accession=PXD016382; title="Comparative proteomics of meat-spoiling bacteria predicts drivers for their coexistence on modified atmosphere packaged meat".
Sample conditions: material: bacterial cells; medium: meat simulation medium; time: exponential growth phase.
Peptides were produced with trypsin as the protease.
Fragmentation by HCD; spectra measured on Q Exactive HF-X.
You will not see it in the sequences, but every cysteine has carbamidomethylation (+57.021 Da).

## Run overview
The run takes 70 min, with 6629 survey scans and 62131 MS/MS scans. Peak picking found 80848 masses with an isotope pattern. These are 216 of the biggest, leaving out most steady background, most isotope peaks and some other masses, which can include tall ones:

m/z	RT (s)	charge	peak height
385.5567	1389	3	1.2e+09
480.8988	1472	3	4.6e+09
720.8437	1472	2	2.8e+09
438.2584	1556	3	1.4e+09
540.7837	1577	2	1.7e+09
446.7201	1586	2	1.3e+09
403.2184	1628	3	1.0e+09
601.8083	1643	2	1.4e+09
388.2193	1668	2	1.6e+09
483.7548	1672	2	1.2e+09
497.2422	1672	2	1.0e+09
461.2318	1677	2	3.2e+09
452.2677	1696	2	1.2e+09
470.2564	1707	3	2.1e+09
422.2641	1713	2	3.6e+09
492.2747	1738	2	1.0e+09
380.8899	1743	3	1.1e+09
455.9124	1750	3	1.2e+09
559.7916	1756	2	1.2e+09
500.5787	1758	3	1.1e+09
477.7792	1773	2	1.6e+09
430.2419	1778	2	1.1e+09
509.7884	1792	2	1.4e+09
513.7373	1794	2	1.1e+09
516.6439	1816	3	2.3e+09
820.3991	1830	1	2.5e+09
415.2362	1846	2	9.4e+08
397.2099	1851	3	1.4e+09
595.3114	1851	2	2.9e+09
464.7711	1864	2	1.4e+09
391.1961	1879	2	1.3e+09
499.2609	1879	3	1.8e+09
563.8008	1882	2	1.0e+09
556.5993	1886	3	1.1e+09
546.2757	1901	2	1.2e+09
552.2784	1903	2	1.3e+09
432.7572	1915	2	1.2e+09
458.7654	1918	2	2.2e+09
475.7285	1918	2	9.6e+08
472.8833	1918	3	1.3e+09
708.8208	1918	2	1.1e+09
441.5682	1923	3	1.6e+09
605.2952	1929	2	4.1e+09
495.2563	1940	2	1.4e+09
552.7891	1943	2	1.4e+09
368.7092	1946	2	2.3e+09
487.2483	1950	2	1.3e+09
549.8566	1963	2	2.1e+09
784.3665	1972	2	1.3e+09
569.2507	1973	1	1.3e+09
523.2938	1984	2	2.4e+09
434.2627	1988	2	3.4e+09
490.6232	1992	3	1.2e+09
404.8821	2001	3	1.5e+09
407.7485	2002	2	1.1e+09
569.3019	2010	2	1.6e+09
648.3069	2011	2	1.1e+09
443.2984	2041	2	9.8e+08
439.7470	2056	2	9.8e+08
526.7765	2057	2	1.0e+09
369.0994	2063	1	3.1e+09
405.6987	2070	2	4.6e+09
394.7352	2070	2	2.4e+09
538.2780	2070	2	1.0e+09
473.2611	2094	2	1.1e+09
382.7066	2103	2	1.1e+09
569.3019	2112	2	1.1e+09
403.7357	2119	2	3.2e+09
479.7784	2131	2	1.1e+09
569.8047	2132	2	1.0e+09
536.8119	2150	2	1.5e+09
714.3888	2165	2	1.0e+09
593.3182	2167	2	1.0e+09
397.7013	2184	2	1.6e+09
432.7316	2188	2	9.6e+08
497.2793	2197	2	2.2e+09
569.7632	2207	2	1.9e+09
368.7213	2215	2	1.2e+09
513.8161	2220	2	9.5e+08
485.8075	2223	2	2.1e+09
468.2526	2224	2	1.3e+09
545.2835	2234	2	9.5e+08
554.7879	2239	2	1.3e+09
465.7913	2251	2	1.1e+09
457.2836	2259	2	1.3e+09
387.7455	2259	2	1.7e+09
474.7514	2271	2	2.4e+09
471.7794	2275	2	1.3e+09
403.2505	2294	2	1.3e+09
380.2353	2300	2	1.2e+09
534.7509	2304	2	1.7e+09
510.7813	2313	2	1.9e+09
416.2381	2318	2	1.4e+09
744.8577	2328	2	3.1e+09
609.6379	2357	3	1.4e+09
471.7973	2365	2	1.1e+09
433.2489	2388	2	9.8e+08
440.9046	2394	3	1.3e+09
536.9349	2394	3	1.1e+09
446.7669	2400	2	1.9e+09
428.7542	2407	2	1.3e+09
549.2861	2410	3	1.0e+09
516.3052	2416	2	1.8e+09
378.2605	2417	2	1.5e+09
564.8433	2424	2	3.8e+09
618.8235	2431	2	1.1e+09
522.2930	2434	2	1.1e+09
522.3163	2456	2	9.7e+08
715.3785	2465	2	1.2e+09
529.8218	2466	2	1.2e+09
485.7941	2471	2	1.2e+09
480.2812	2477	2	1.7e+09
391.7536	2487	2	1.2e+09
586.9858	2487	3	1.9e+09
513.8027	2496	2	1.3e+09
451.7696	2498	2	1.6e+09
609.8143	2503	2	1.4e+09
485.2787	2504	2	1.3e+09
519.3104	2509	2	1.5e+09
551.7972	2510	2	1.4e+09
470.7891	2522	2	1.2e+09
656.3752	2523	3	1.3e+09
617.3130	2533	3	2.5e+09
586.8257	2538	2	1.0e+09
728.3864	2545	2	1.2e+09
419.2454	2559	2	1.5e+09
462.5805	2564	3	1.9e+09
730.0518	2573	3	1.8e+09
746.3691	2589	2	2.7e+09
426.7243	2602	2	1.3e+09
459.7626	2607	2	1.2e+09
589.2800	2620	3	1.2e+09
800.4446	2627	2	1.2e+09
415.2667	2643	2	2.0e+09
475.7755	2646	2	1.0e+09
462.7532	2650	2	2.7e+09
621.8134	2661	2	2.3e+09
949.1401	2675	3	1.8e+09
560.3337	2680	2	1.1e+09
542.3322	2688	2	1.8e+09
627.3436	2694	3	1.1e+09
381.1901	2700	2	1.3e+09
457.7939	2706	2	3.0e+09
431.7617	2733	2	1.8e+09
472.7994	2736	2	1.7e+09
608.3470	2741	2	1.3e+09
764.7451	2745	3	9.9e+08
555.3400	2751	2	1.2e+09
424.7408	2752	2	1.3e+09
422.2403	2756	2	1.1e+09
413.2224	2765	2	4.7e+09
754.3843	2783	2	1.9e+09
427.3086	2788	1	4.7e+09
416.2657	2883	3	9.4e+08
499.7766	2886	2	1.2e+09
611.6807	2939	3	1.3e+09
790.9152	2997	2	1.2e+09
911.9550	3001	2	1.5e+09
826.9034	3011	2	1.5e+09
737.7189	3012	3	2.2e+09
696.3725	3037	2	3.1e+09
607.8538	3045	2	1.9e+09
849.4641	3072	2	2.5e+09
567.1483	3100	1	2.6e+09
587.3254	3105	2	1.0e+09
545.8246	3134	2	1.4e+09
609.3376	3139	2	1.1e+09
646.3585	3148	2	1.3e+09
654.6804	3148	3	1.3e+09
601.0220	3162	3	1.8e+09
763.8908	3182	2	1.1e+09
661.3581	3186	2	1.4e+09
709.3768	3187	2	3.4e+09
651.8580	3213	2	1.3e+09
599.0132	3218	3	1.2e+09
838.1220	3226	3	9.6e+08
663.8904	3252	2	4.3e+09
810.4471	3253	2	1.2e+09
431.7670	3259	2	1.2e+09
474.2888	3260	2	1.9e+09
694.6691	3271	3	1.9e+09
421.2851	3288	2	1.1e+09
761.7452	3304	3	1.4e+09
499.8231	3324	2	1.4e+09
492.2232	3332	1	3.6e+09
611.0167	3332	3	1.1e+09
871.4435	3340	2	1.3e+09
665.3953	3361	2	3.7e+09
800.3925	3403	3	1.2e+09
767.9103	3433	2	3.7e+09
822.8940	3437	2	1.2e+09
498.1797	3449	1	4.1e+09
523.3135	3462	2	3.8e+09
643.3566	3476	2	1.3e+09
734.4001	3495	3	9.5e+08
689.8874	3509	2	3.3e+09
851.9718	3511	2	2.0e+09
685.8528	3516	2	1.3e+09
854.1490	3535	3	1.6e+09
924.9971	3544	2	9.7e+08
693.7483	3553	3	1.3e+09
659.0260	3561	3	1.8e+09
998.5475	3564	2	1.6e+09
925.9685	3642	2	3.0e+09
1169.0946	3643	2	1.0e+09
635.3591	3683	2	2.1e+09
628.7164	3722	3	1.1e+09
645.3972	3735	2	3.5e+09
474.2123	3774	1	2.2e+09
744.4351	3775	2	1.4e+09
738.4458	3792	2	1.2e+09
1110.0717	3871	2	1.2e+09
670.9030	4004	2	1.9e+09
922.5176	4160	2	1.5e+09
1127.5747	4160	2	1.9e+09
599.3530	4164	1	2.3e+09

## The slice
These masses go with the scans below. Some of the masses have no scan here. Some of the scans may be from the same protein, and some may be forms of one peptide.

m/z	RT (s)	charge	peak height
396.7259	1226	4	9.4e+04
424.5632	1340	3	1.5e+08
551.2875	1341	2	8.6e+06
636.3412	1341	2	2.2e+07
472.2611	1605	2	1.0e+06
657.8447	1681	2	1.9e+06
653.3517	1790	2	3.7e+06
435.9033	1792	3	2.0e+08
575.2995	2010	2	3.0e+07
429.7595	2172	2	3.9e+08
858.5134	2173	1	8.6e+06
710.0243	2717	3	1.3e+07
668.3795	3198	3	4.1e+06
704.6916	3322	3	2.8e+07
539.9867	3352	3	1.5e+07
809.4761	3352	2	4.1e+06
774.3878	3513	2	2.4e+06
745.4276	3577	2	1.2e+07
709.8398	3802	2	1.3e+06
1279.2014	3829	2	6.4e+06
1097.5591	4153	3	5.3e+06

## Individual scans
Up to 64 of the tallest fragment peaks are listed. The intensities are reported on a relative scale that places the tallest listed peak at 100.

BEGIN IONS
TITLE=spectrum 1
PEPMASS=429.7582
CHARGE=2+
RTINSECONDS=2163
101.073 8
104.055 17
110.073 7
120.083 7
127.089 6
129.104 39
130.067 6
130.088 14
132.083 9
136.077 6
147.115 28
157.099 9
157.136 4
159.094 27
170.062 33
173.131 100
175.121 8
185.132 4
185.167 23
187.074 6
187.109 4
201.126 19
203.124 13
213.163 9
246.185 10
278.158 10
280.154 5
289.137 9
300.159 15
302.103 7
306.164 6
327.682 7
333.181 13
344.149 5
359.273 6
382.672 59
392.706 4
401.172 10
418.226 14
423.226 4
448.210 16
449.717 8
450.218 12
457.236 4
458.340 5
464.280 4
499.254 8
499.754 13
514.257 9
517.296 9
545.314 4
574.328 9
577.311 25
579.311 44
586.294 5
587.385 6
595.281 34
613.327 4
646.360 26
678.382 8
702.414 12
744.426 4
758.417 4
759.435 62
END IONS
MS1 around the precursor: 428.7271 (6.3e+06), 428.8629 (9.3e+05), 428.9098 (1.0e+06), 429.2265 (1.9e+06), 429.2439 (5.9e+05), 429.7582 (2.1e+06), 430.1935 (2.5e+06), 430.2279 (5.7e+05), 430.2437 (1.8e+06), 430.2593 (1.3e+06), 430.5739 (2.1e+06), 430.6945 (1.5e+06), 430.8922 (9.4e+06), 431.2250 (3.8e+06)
Best candidate: VGDEVLVK
Estimated confidence: 99%
Other possibilities: none close
Ion assignments:
129.104	a2
130.088	y1-NH3
147.115	y1
157.099	b2
246.185	y2
302.103	internal-GDE
344.149	internal-DEV
359.273	y3
401.172	b4
457.236	internal-DEVL
458.340	y4
587.385	y5
613.327	b6
702.414	y6
759.435	y7

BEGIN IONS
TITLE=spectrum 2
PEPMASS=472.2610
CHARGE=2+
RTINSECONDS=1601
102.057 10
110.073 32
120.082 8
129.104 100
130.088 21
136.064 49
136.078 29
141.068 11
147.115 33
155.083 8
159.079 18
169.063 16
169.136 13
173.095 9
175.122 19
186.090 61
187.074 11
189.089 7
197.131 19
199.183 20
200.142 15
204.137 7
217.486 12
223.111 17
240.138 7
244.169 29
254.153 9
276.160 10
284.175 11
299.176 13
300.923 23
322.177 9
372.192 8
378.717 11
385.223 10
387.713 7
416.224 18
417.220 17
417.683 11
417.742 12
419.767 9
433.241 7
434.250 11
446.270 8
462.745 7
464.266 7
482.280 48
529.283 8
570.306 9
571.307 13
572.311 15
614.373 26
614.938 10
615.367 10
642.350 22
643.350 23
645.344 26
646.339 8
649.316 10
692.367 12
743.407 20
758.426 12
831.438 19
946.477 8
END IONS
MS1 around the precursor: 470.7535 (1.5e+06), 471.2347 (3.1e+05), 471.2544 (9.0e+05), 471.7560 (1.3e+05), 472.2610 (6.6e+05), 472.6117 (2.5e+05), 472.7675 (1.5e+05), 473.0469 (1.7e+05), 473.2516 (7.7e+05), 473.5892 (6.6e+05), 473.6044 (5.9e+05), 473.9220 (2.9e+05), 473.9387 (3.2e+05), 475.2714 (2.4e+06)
Best candidate: ANLYPTHK
Estimated confidence: 99%
Other possibilities: none close
Ion assignments:
110.073	imm(H)
129.104	y1-H2O
130.088	y1-NH3
136.078	imm(Y)
147.115	y1
169.063	b2-NH3
186.090	b2
284.175	y2
299.176	b3
385.223	y3
464.266	y4-H2O
482.280	y4
645.344	y5
758.426	y6

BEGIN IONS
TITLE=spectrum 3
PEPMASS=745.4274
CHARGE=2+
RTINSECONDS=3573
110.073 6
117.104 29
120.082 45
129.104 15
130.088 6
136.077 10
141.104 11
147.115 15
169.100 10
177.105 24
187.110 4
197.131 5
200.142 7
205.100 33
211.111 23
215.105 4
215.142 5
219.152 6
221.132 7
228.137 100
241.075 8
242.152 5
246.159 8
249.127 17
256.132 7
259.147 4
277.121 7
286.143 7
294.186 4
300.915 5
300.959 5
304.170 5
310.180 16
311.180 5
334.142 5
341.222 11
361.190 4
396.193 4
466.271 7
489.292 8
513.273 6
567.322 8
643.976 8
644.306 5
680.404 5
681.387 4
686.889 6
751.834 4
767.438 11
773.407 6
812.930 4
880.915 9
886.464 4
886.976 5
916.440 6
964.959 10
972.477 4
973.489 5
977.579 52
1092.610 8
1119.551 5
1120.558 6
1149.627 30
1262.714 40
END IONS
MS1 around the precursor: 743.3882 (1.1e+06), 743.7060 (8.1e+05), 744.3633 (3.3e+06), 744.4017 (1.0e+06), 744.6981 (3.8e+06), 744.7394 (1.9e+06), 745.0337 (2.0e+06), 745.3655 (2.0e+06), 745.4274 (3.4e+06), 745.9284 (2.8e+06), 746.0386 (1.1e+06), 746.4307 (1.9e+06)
Best candidate: VQLGDPLSLTTAFK
Estimated confidence: 99%
Other possibilities: none close
Ion assignments:
120.082	imm(F)
129.104	y1-H2O
130.088	y1-NH3
147.115	y1
197.131	internal-LT-H2O
200.142	a2
211.111	b2-NH3
215.142	internal-LT
228.137	b2
242.152	internal-QL
286.143	internal-LGD
294.186	y2
341.222	b3
466.271	y4
489.292	y9^2
513.273	b5
567.322	y5
680.404	y6
686.889	y13-H2O^2
767.438	y7
977.579	y9
1092.610	y10
1149.627	y11
1262.714	y12

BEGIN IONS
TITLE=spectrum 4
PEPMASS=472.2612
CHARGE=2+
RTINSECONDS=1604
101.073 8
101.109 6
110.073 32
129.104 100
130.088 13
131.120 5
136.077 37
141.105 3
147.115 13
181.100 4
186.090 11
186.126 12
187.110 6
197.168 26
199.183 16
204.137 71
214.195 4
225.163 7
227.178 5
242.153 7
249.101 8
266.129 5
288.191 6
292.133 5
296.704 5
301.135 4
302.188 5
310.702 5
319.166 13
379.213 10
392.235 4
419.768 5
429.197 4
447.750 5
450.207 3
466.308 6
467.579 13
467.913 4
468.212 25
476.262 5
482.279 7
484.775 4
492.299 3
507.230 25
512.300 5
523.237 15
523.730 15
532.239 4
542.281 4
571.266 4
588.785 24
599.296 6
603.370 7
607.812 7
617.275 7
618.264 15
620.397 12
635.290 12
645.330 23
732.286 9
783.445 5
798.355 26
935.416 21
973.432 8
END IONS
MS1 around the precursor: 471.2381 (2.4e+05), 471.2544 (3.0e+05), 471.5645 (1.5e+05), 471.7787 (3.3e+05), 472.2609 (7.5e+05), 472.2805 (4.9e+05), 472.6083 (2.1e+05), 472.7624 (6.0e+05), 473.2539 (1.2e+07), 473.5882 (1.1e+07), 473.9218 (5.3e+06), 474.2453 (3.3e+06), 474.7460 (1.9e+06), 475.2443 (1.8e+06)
The same precursor as scan 2 and at about the same time. The peaks in common include that scan's b2, y1, y4 and y5.
Best candidate: ANLYPTHK
Estimated confidence: 95%
Other possibilities: none close
Ion assignments:
110.073	imm(H)
130.088	y1-NH3
136.077	imm(Y)
147.115	y1
186.090	b2
482.279	y4
645.330	y5

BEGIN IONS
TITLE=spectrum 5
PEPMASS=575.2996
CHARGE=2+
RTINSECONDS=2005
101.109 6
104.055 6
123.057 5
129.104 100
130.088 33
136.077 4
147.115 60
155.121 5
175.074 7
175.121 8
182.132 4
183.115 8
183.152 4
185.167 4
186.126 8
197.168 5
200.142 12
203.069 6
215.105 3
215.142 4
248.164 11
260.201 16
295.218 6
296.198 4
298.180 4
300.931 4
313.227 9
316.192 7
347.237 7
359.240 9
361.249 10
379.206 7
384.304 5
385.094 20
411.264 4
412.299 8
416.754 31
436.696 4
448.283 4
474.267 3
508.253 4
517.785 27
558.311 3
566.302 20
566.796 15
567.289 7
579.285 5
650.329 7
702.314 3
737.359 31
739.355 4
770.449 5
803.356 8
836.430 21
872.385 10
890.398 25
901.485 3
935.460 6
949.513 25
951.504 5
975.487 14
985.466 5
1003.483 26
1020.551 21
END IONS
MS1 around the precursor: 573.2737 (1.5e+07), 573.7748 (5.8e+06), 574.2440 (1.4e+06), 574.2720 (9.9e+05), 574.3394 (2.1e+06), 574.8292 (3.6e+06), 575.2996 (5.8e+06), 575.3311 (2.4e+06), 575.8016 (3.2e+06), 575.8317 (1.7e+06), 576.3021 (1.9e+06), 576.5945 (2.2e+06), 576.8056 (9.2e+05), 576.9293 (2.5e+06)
Best candidate: DSDDRLTSLK
Estimated confidence: 99%
Other possibilities: none close
Ion assignments:
101.109	imm(K)
129.104	y1-H2O
130.088	y1-NH3
147.115	y1
175.074	a2
203.069	b2
260.201	y2
347.237	y3
359.240	y6^2
416.754	y7^2
436.696	b8-H2O^2
448.283	y4
474.267	y8^2
517.785	y9^2
702.314	b6
803.356	b7
872.385	b8-H2O
890.398	b8
975.487	a9
985.466	b9-H2O
1003.483	b9

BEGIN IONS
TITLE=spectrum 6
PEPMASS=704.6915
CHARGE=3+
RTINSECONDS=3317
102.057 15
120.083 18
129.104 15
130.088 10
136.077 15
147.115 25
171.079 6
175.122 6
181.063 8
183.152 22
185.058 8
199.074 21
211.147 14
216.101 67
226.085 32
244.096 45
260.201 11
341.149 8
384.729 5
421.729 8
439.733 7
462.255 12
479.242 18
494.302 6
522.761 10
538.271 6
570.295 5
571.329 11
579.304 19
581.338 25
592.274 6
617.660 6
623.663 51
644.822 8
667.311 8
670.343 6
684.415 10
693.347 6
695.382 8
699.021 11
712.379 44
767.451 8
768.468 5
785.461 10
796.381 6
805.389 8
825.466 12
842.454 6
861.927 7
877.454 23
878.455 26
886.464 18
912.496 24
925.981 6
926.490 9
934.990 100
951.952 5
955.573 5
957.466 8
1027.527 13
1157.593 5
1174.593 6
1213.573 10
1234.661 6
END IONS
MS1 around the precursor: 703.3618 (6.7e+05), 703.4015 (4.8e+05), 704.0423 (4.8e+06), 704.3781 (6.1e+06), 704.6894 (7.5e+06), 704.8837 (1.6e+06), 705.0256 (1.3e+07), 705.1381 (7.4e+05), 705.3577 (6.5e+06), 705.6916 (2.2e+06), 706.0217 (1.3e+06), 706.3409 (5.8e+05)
Best candidate: NEPPKKEDFDSLMSSFIK
Estimated confidence: 99%
Other possibilities: none close
Ion assignments:
102.057	imm(E)
120.083	imm(F)
129.104	y1-H2O
130.088	y1-NH3
147.115	y1
216.101	a2
226.085	b2-H2O
244.096	b2
260.201	y2
341.149	b3
494.302	y4
581.338	y5
592.274	b10-NH3^2
623.663	y16^3
695.382	internal-PPKKED
699.021	parent-NH3^3
712.379	y6
825.466	y7
877.454	y15-H2O^2
886.464	y15^2
912.496	y8
925.981	y16-H2O^2
926.490	y16-H2O^2+i
934.990	y16^2
1027.527	y9
1174.593	y10

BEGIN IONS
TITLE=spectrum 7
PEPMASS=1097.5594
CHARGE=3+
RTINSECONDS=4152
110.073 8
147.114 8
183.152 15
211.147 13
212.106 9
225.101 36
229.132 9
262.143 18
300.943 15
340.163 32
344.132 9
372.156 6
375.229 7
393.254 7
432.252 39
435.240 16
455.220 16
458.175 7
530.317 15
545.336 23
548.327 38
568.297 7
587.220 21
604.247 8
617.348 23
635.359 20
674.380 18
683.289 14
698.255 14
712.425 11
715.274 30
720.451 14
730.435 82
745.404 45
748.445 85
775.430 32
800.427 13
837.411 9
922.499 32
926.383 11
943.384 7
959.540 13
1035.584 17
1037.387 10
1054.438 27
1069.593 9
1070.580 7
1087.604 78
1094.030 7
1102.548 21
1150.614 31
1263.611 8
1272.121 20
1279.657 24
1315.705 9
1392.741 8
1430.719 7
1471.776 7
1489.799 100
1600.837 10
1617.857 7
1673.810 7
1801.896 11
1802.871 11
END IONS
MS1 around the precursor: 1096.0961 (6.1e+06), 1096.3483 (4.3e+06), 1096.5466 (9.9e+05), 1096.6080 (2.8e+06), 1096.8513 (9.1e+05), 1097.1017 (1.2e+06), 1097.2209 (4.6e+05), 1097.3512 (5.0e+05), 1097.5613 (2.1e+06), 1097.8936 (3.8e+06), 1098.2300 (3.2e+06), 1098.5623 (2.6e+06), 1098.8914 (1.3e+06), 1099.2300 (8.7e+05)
Best candidate: HSPLLSLPNQPMDNEQPLEDLFTELGLDK
Estimated confidence: 99%
Other possibilities: none close
Ion assignments:
110.073	imm(H)
147.114	y1
183.152	internal-PL-CO
211.147	internal-PL
212.106	internal-PN
225.101	b2
262.143	y2
344.132	internal-PMD
372.156	internal-NEQ
375.229	y3
432.252	y4
435.240	b4
455.220	internal-PLED
458.175	internal-PMDN
530.317	b5-H2O
545.336	y5
548.327	b5
587.220	internal-PMDNE
617.348	b6-H2O
635.359	b6
674.380	y6
683.289	internal-PNQPMD
720.451	a7
730.435	b7-H2O
745.404	y13^2
748.445	b7
775.430	y7
800.427	y14-H2O^2
837.411	b15^2
922.499	y8
959.540	b9
1035.584	y9
1069.593	b10-H2O
1070.580	b10-NH3
1087.604	b10
1094.030	y19-NH3^2
1102.548	y19^2
1150.614	y10
1263.611	y22-NH3^2
1272.121	y22^2
1279.657	y11
1315.705	b12
1392.741	y12
1430.719	b13
1471.776	y13-H2O
1489.799	y13
1600.837	y14-NH3
1617.857	y14
1673.810	b15

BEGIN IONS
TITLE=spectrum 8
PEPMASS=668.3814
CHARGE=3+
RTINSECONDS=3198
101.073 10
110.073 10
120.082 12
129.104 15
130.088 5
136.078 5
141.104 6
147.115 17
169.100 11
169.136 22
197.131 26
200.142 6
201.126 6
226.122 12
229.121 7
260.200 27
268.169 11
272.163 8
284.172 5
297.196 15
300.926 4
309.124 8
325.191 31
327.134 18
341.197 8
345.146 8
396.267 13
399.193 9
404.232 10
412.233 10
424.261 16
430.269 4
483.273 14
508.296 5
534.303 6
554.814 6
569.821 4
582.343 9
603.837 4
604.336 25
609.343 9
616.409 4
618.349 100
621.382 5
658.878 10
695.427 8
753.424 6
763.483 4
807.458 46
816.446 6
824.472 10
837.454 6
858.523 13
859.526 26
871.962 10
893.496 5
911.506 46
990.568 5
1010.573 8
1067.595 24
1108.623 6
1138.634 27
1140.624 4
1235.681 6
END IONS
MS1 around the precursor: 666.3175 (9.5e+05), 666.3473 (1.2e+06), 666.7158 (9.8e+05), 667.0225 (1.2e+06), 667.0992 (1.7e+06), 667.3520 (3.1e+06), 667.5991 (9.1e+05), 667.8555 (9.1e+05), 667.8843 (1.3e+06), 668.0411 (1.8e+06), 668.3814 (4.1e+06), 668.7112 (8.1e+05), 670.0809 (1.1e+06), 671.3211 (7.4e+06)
Best candidate: TGLVHISEVSDTFIKDIK at M+1
Estimated confidence: 90%
Other possibilities: none close
Ion assignments:
110.073	imm(H)
120.082	imm(F)
129.104	y1-H2O
130.088	y1-NH3
147.115	y1
260.200	y2
272.163	b3
424.261	y7-NH3^2
508.296	b5
616.409	y5
621.382	b6
763.483	y6
816.446	y14^2
837.454	b8
871.962	b16^2

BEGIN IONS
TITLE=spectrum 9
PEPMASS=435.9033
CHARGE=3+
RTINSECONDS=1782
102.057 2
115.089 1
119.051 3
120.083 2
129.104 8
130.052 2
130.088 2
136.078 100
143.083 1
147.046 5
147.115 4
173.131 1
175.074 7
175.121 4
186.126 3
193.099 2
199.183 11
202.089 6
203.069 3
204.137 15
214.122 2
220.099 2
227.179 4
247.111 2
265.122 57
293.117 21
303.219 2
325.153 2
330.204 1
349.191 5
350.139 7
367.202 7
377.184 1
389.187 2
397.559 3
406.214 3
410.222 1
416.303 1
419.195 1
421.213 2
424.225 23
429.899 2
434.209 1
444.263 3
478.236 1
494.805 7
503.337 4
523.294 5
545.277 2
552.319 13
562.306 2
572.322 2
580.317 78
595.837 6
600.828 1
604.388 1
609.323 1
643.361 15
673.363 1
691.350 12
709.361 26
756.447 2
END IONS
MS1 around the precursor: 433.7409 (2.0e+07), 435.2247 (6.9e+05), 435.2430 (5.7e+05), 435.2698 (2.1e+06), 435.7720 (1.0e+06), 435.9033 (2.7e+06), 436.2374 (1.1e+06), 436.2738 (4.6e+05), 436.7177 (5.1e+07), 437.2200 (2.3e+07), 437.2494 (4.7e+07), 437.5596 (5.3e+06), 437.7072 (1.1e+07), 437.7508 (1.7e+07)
Against scan 5, the neutral mass is about 156.10 Da heavier. Recurring here: that scan's b2. Moved by the same mass, divided by the ion's charge: that scan's y1 to 303.219 (y2 here), y2 to 416.303 (y3 here), y3 to 503.337 (y4 here), y4 to 604.388 (y5 here), y7^2 to 494.805 (y8^2 here).
Best candidate: DSDDRLTSLKR
Estimated confidence: 90%
Other possibilities: none close
Ion assignments:
175.074	a2
175.121	y1
203.069	b2
303.219	y2
330.204	y8^3
397.559	y10^3
416.303	y3
429.899	parent-H2O^3
494.805	y8^2
503.337	y4
552.319	y9^2
595.837	y10^2
604.388	y5
Probably mixed in: IIAQAPTR/2 at m/z 435.27, with b2 227.179, y4 444.263, y5 572.322, y6 643.361, y7 756.447

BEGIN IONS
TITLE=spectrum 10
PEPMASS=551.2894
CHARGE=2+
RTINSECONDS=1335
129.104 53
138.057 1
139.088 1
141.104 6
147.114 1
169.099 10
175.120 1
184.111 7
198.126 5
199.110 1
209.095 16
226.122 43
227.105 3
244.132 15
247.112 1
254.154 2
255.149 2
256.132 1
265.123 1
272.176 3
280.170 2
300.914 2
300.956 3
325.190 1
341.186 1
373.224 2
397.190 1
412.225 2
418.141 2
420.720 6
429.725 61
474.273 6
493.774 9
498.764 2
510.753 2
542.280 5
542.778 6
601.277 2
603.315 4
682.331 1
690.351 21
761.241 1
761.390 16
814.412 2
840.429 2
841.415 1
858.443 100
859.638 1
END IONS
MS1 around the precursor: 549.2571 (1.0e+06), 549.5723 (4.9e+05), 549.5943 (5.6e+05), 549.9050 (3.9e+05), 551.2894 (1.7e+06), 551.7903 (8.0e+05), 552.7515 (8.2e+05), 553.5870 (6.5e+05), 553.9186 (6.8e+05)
Best candidate: DKPASETTPR
Estimated confidence: 99%
Other possibilities: none close
Ion assignments:
141.104	internal-PA-CO
169.099	internal-PA
175.120	y1
199.110	internal-TP
226.122	b2-H2O
227.105	b2-NH3
244.132	b2
255.149	y2-NH3
256.132	internal-PAS
272.176	y2
341.186	b3
373.224	y3
412.225	b4
420.720	y8-H2O^2
429.725	y8^2
474.273	y4
493.774	y9^2
542.280	parent-H2O^2
542.778	parent-NH3^2
603.315	y5
690.351	y6
761.390	y7
840.429	y8-H2O
841.415	y8-NH3
858.443	y8

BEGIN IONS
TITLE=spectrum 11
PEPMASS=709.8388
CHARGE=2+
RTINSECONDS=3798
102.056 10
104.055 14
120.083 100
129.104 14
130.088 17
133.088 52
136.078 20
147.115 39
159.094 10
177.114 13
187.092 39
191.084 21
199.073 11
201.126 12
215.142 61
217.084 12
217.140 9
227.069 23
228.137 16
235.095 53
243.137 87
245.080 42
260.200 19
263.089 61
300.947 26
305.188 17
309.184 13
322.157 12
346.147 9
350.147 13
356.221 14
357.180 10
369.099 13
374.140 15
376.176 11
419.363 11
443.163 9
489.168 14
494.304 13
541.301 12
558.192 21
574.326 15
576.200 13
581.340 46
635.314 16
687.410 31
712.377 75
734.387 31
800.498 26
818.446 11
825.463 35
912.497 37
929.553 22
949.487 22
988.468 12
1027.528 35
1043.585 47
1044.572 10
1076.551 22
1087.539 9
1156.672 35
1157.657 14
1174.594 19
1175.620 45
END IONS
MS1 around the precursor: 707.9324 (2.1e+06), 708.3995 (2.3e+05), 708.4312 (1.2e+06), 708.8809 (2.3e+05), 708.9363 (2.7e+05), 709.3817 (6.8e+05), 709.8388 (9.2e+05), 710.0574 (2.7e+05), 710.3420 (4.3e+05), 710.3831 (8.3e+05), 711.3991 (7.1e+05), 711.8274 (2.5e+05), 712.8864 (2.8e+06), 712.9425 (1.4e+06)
Compared with scan 6, this peptide measures about 693.39 Da lighter. Recurring here: scan 6's y2, y4, y5, y6, y7, y8, y9 and y10.
Best candidate: EDFDSLMSSFIK
Estimated confidence: 99%
Other possibilities: none close
Ion assignments:
102.056	a1
104.055	imm(M)
120.083	imm(F)
129.104	y1-H2O
130.088	y1-NH3
147.115	y1
217.084	a2
227.069	b2-H2O
245.080	b2
260.200	y2
374.140	b3-H2O
489.168	b4-H2O
494.304	y4
576.200	b5-H2O
581.340	y5
712.377	y6
825.463	y7
912.497	y8
1027.528	y9
1174.594	y10

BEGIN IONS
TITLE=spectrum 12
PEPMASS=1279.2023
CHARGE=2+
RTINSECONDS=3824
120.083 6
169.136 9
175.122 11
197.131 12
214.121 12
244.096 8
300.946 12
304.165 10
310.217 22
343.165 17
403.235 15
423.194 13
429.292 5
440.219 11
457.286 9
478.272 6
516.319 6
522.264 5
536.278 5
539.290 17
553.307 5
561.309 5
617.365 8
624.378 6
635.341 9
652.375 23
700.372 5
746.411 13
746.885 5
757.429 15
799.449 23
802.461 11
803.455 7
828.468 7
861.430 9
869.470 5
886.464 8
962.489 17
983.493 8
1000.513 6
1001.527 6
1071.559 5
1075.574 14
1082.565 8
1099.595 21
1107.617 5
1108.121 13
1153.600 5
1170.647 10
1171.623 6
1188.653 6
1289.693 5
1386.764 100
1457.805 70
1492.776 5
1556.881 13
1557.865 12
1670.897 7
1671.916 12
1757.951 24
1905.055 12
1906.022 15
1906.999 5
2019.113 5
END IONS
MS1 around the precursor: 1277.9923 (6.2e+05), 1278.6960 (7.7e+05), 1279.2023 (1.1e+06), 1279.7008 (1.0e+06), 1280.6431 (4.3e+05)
Best candidate: VNEPVLFSNVAPTLLTDETIVER at M+1
Estimated confidence: 98%
Other possibilities: none close
Ion assignments:
120.083	imm(F)
169.136	internal-PV-CO
175.122	y1
197.131	internal-PV
214.121	b2
244.096	internal-NE
304.165	y2
310.217	internal-PVL
343.165	b3
403.235	y3
423.194	b4-NH3
440.219	b4
457.286	internal-PVLF
516.319	y4
522.264	b5-NH3
539.290	b5
617.365	y5
624.378	a6
635.341	b6-NH3
652.375	b6
746.411	y6
799.449	b7
861.430	y7
962.489	y8
983.493	b9-NH3
1000.513	b9
1075.574	y9
1082.565	b10-NH3
1099.595	b10
1107.617	y20^2
1108.121	y20^2+i
1153.600	b11-NH3
1170.647	y10-H2O
1171.623	y10-NH3
1188.653	y10
1289.693	y11
1386.764	y12
1457.805	y13
1556.881	y14
1670.897	y15
1757.951	y16

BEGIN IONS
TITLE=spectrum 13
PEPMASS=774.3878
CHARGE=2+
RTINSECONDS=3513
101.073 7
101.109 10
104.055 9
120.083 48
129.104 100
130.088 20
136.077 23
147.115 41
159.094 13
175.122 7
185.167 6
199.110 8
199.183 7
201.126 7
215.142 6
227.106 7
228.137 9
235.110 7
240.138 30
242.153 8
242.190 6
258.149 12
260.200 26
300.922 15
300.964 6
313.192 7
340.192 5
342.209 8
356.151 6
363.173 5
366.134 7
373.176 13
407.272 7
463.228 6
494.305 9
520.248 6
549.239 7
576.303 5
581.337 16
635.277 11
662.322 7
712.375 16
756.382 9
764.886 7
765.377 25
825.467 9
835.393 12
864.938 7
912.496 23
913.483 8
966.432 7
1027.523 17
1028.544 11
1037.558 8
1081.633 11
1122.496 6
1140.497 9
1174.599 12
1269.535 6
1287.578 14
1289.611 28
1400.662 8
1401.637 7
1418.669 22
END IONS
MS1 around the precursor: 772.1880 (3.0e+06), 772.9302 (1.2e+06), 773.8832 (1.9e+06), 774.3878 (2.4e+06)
Best candidate: KEDFDSLMSSFIK at M+1
Estimated confidence: 99%
Other possibilities: none close
Ion assignments:
101.109	a1
104.055	imm(M)
120.083	imm(F)
129.104	y1-H2O
130.088	y1-NH3
147.115	y1
201.126	internal-SL
235.110	internal-SF
240.138	b2-H2O
242.190	y2-H2O
258.149	b2
260.200	y2
356.151	b3-NH3
373.176	b3
407.272	y3
463.228	internal-FDSL
494.305	y4
520.248	b4
581.337	y5
635.277	b5
712.375	y6
764.886	parent-H2O^2
765.377	parent-NH3^2
825.467	y7
835.393	b7
912.496	y8
966.432	b8
1027.523	y9
1122.496	b10-H2O
1140.497	b10
1174.599	y10
1287.578	b11
1289.611	y11
1400.662	b12
1401.637	y12-NH3
1418.669	y12

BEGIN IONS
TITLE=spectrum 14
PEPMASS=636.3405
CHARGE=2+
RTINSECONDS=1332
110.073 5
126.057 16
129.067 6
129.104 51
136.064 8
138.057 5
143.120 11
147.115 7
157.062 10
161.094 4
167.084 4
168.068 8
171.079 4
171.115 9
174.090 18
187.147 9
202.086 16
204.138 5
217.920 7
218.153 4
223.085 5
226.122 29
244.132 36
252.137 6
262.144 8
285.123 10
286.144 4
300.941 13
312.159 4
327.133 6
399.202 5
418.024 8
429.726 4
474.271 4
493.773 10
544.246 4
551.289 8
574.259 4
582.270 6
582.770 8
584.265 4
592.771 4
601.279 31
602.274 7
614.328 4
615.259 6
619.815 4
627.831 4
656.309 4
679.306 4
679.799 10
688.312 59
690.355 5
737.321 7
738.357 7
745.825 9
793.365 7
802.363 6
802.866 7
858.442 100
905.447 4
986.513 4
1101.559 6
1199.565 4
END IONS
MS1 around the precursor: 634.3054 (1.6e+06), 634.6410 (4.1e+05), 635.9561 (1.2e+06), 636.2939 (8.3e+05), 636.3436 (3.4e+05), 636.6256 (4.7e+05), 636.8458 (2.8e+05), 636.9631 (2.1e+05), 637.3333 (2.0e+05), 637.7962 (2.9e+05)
Relative to scan 10, the neutral mass is about 170.10 Da heavier. The two peak together, so the shorter may have broken off the longer in the ion source. Shared peaks include scan 10's y4, y6, y8, y8^2 and y9^2.
Best candidate: AVDKPASETTPR
Estimated confidence: 90%
Other possibilities: none close
Ion assignments:
143.120	a2
171.115	b2
286.144	b3
429.726	y8^2
474.271	y4
493.773	y9^2
551.289	y10^2
627.831	parent-NH3^2
690.355	y6
858.442	y8
1101.559	y10

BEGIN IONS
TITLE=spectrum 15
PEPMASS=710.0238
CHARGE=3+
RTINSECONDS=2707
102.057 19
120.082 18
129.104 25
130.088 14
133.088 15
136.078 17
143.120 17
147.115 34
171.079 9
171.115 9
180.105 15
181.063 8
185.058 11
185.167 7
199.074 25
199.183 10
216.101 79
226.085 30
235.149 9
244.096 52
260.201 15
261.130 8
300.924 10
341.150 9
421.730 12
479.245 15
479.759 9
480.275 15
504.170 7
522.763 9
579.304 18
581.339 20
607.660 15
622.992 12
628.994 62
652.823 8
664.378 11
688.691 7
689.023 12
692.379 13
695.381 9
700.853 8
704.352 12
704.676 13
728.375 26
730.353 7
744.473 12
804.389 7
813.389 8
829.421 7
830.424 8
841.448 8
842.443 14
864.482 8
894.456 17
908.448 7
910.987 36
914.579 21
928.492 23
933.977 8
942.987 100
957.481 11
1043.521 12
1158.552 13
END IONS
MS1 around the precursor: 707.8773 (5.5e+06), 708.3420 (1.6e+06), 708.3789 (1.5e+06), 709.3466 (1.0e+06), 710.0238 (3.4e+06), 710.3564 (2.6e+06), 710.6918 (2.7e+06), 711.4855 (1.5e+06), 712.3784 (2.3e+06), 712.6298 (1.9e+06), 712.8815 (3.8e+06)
Compared with scan 6, this peptide measures about 16.00 Da heavier. Shared peaks include scan 6's b2, b3, y1, y2 and y5. Moved by the same mass, divided by the ion's charge: scan 6's y6 to 728.375, y8 to 928.492, y9 to 1043.521, y15^2 to 894.456, y16^2 to 942.987.
Best candidate: NEPPKKEDFDSLM[Oxidation]SSFIK
Estimated confidence: 99%
Other possibilities: none close
Ion assignments:
102.057	imm(E)
120.082	imm(F)
129.104	y1-H2O
130.088	y1-NH3
147.115	y1
216.101	a2
226.085	b2-H2O
244.096	b2
260.201	y2
261.130	internal-LM[Oxidation]
341.150	b3
581.339	y5
628.994	y16^3
664.378	y6-CH4SO
688.691	parent-CH4SO^3
689.023	parent-CH4SO^3+i
695.381	internal-PPKKED
700.853	b12^2
704.352	parent-NH3^3
728.375	y6
894.456	y15^2
910.987	y16-CH4SO^2
928.492	y8
933.977	y16-H2O^2
942.987	y16^2
1043.521	y9

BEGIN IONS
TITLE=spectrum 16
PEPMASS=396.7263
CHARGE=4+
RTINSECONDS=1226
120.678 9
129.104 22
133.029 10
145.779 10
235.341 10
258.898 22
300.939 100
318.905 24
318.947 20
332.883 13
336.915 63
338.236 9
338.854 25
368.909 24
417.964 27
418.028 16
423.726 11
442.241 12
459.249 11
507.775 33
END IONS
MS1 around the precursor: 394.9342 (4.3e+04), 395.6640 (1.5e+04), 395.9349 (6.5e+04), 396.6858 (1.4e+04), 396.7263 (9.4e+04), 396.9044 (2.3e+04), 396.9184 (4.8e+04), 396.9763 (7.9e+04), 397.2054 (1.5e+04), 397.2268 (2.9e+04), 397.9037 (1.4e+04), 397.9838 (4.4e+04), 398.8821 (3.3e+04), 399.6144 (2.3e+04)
Best candidate: RAVDKPASETTPRR
Estimated confidence: 90%
Other possibilities: none close
Ion assignments:
338.854	y9^3
423.726	y7^2
442.241	b4
459.249	y8^2
507.775	y9^2

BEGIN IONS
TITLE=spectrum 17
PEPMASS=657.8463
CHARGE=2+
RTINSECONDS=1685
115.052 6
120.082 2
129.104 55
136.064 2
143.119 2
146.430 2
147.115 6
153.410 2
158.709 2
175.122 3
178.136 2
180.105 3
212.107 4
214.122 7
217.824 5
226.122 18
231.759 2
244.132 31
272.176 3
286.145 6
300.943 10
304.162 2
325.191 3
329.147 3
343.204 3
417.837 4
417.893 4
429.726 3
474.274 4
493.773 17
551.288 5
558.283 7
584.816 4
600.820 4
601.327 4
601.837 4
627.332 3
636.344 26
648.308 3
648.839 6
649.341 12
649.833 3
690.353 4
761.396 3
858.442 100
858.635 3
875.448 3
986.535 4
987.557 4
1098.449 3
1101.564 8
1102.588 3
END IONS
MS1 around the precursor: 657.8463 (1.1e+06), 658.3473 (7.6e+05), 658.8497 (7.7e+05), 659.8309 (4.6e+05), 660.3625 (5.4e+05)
Against scan 14, the neutral mass is about 43.01 Da heavier. Shared peaks include scan 14's y4, y6, y8, y8^2, y9^2, y10 and y10^2. Shifted by that mass: scan 14's b2 to 214.122, b3 to 329.147.
Best candidate: [Carbamyl]-AVDKPASETTPR
Estimated confidence: 85%
Other possibilities: none close
Ion assignments:
115.052	b1
175.122	y1
214.122	b2
244.132	internal-DK
272.176	y2
329.147	b3
343.204	internal-VDK
429.726	y8^2
474.274	y4
493.773	y9^2
551.288	y10^2
600.820	y11^2
601.327	y11^2+i
648.839	parent-H2O^2
690.353	y6
761.396	y7
858.442	y8
986.535	y9
1101.564	y10

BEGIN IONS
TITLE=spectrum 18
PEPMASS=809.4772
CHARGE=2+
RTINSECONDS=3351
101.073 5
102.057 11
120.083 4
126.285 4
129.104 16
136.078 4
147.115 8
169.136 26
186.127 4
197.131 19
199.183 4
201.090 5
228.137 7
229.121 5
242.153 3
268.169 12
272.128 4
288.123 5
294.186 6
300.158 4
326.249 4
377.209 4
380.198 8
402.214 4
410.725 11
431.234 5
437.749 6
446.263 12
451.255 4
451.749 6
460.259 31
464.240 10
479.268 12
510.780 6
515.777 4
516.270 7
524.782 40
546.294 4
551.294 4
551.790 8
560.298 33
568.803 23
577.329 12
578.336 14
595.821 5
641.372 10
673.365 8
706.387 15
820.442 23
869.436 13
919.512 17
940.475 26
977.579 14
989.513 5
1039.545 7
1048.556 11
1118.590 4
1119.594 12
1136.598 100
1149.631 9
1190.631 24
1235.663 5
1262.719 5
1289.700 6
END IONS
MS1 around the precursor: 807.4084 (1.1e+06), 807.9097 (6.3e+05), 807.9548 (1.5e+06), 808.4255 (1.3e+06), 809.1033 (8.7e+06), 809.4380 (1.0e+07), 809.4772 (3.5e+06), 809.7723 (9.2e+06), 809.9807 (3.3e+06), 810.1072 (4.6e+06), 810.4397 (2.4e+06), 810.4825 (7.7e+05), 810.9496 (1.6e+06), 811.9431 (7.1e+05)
Against scan 3, this peptide measures about 128.10 Da heavier. The peaks in common include that scan's y1, y2, y9, y11 and y12. Moved by the same mass: scan 3's b5 to 641.372 (b6 here).
Best candidate: KVQLGDPLSLTTAFK
Estimated confidence: 90%
Other possibilities: none close
Ion assignments:
101.073	imm(Q)
120.083	imm(F)
129.104	y1-H2O
147.115	y1
294.186	y2
641.372	b6
977.579	y9
1149.631	y11
1262.719	y12
Probably mixed in: EIHVVQNVEAAVPVAYELSTEK/3 at m/z 809.10, with y3 377.209, b3 380.198, y4 464.240, b4 479.268, y5 577.329, b5 578.336, b7 820.442, y7 869.436, b8 919.512, y8 940.475, y9 1039.545, b9 1048.556, b10 1119.594, y10 1136.598, b11 1190.631, y11 1235.663, b12 1289.700

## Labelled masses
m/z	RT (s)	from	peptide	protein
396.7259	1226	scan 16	RAVDKPASETTPRR	S1 domain-containing RNA-binding protein (A0AAW9JZX4)
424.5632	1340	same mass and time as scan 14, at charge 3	AVDKPASETTPR	S1 domain-containing RNA-binding protein (A0AAW9JZX4)
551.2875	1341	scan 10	DKPASETTPR	S1 domain-containing RNA-binding protein (A0AAW9JZX4)
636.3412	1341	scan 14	AVDKPASETTPR	S1 domain-containing RNA-binding protein (A0AAW9JZX4)
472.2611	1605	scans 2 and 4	ANLYPTHK	M24 family metallopeptidase (A0AAW9JS46)
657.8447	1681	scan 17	[Carbamyl]-AVDKPASETTPR	S1 domain-containing RNA-binding protein (A0AAW9JZX4)
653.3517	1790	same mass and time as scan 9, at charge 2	DSDDRLTSLKR	S1 domain-containing RNA-binding protein (A0AAW9JZX4)
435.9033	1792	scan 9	DSDDRLTSLKR	S1 domain-containing RNA-binding protein (A0AAW9JZX4)
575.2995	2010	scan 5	DSDDRLTSLK	S1 domain-containing RNA-binding protein (A0AAW9JZX4)
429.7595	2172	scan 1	VGDEVLVK	S1 domain-containing RNA-binding protein (A0AAW9JZX4)
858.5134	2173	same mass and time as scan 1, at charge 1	VGDEVLVK	S1 domain-containing RNA-binding protein (A0AAW9JZX4)
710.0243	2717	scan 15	NEPPKKEDFDSLM[Oxidation]SSFIK	S1 domain-containing RNA-binding protein (A0AAW9JZX4)
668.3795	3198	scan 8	TGLVHISEVSDTFIKDIK at M+1	S1 domain-containing RNA-binding protein (A0AAW9JZX4)
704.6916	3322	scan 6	NEPPKKEDFDSLMSSFIK	S1 domain-containing RNA-binding protein (A0AAW9JZX4)
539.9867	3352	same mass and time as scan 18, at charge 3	KVQLGDPLSLTTAFK	M24 family metallopeptidase (A0AAW9JS46)
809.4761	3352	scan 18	KVQLGDPLSLTTAFK	M24 family metallopeptidase (A0AAW9JS46)
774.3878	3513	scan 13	KEDFDSLMSSFIK at M+1	S1 domain-containing RNA-binding protein (A0AAW9JZX4)
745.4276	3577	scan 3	VQLGDPLSLTTAFK	M24 family metallopeptidase (A0AAW9JS46)
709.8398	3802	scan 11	EDFDSLMSSFIK	S1 domain-containing RNA-binding protein (A0AAW9JZX4)
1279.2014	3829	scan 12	VNEPVLFSNVAPTLLTDETIVER at M+1	M24 family metallopeptidase (A0AAW9JS46)
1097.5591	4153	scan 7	HSPLLSLPNQPMDNEQPLEDLFTELGLDK	M24 family metallopeptidase (A0AAW9JS46)

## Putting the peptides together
- Scans 1, 5, 6, 8, 9, 10, 11, 13, 14, 15, 16 and 17: 10 peptides of S1 domain-containing RNA-binding protein (RAK27_04210, A0AAW9JZX4). These scans cover residues 30-47, 52-59, 75-88 and 125-153 of its 167 residues.
- Scans 2, 3, 4, 7, 12 and 18: 5 peptides of M24 family metallopeptidase (RAK27_07150, A0AAW9JS46). These scans cover residues 12-34, 108-136 and 258-280 of its 464 residues.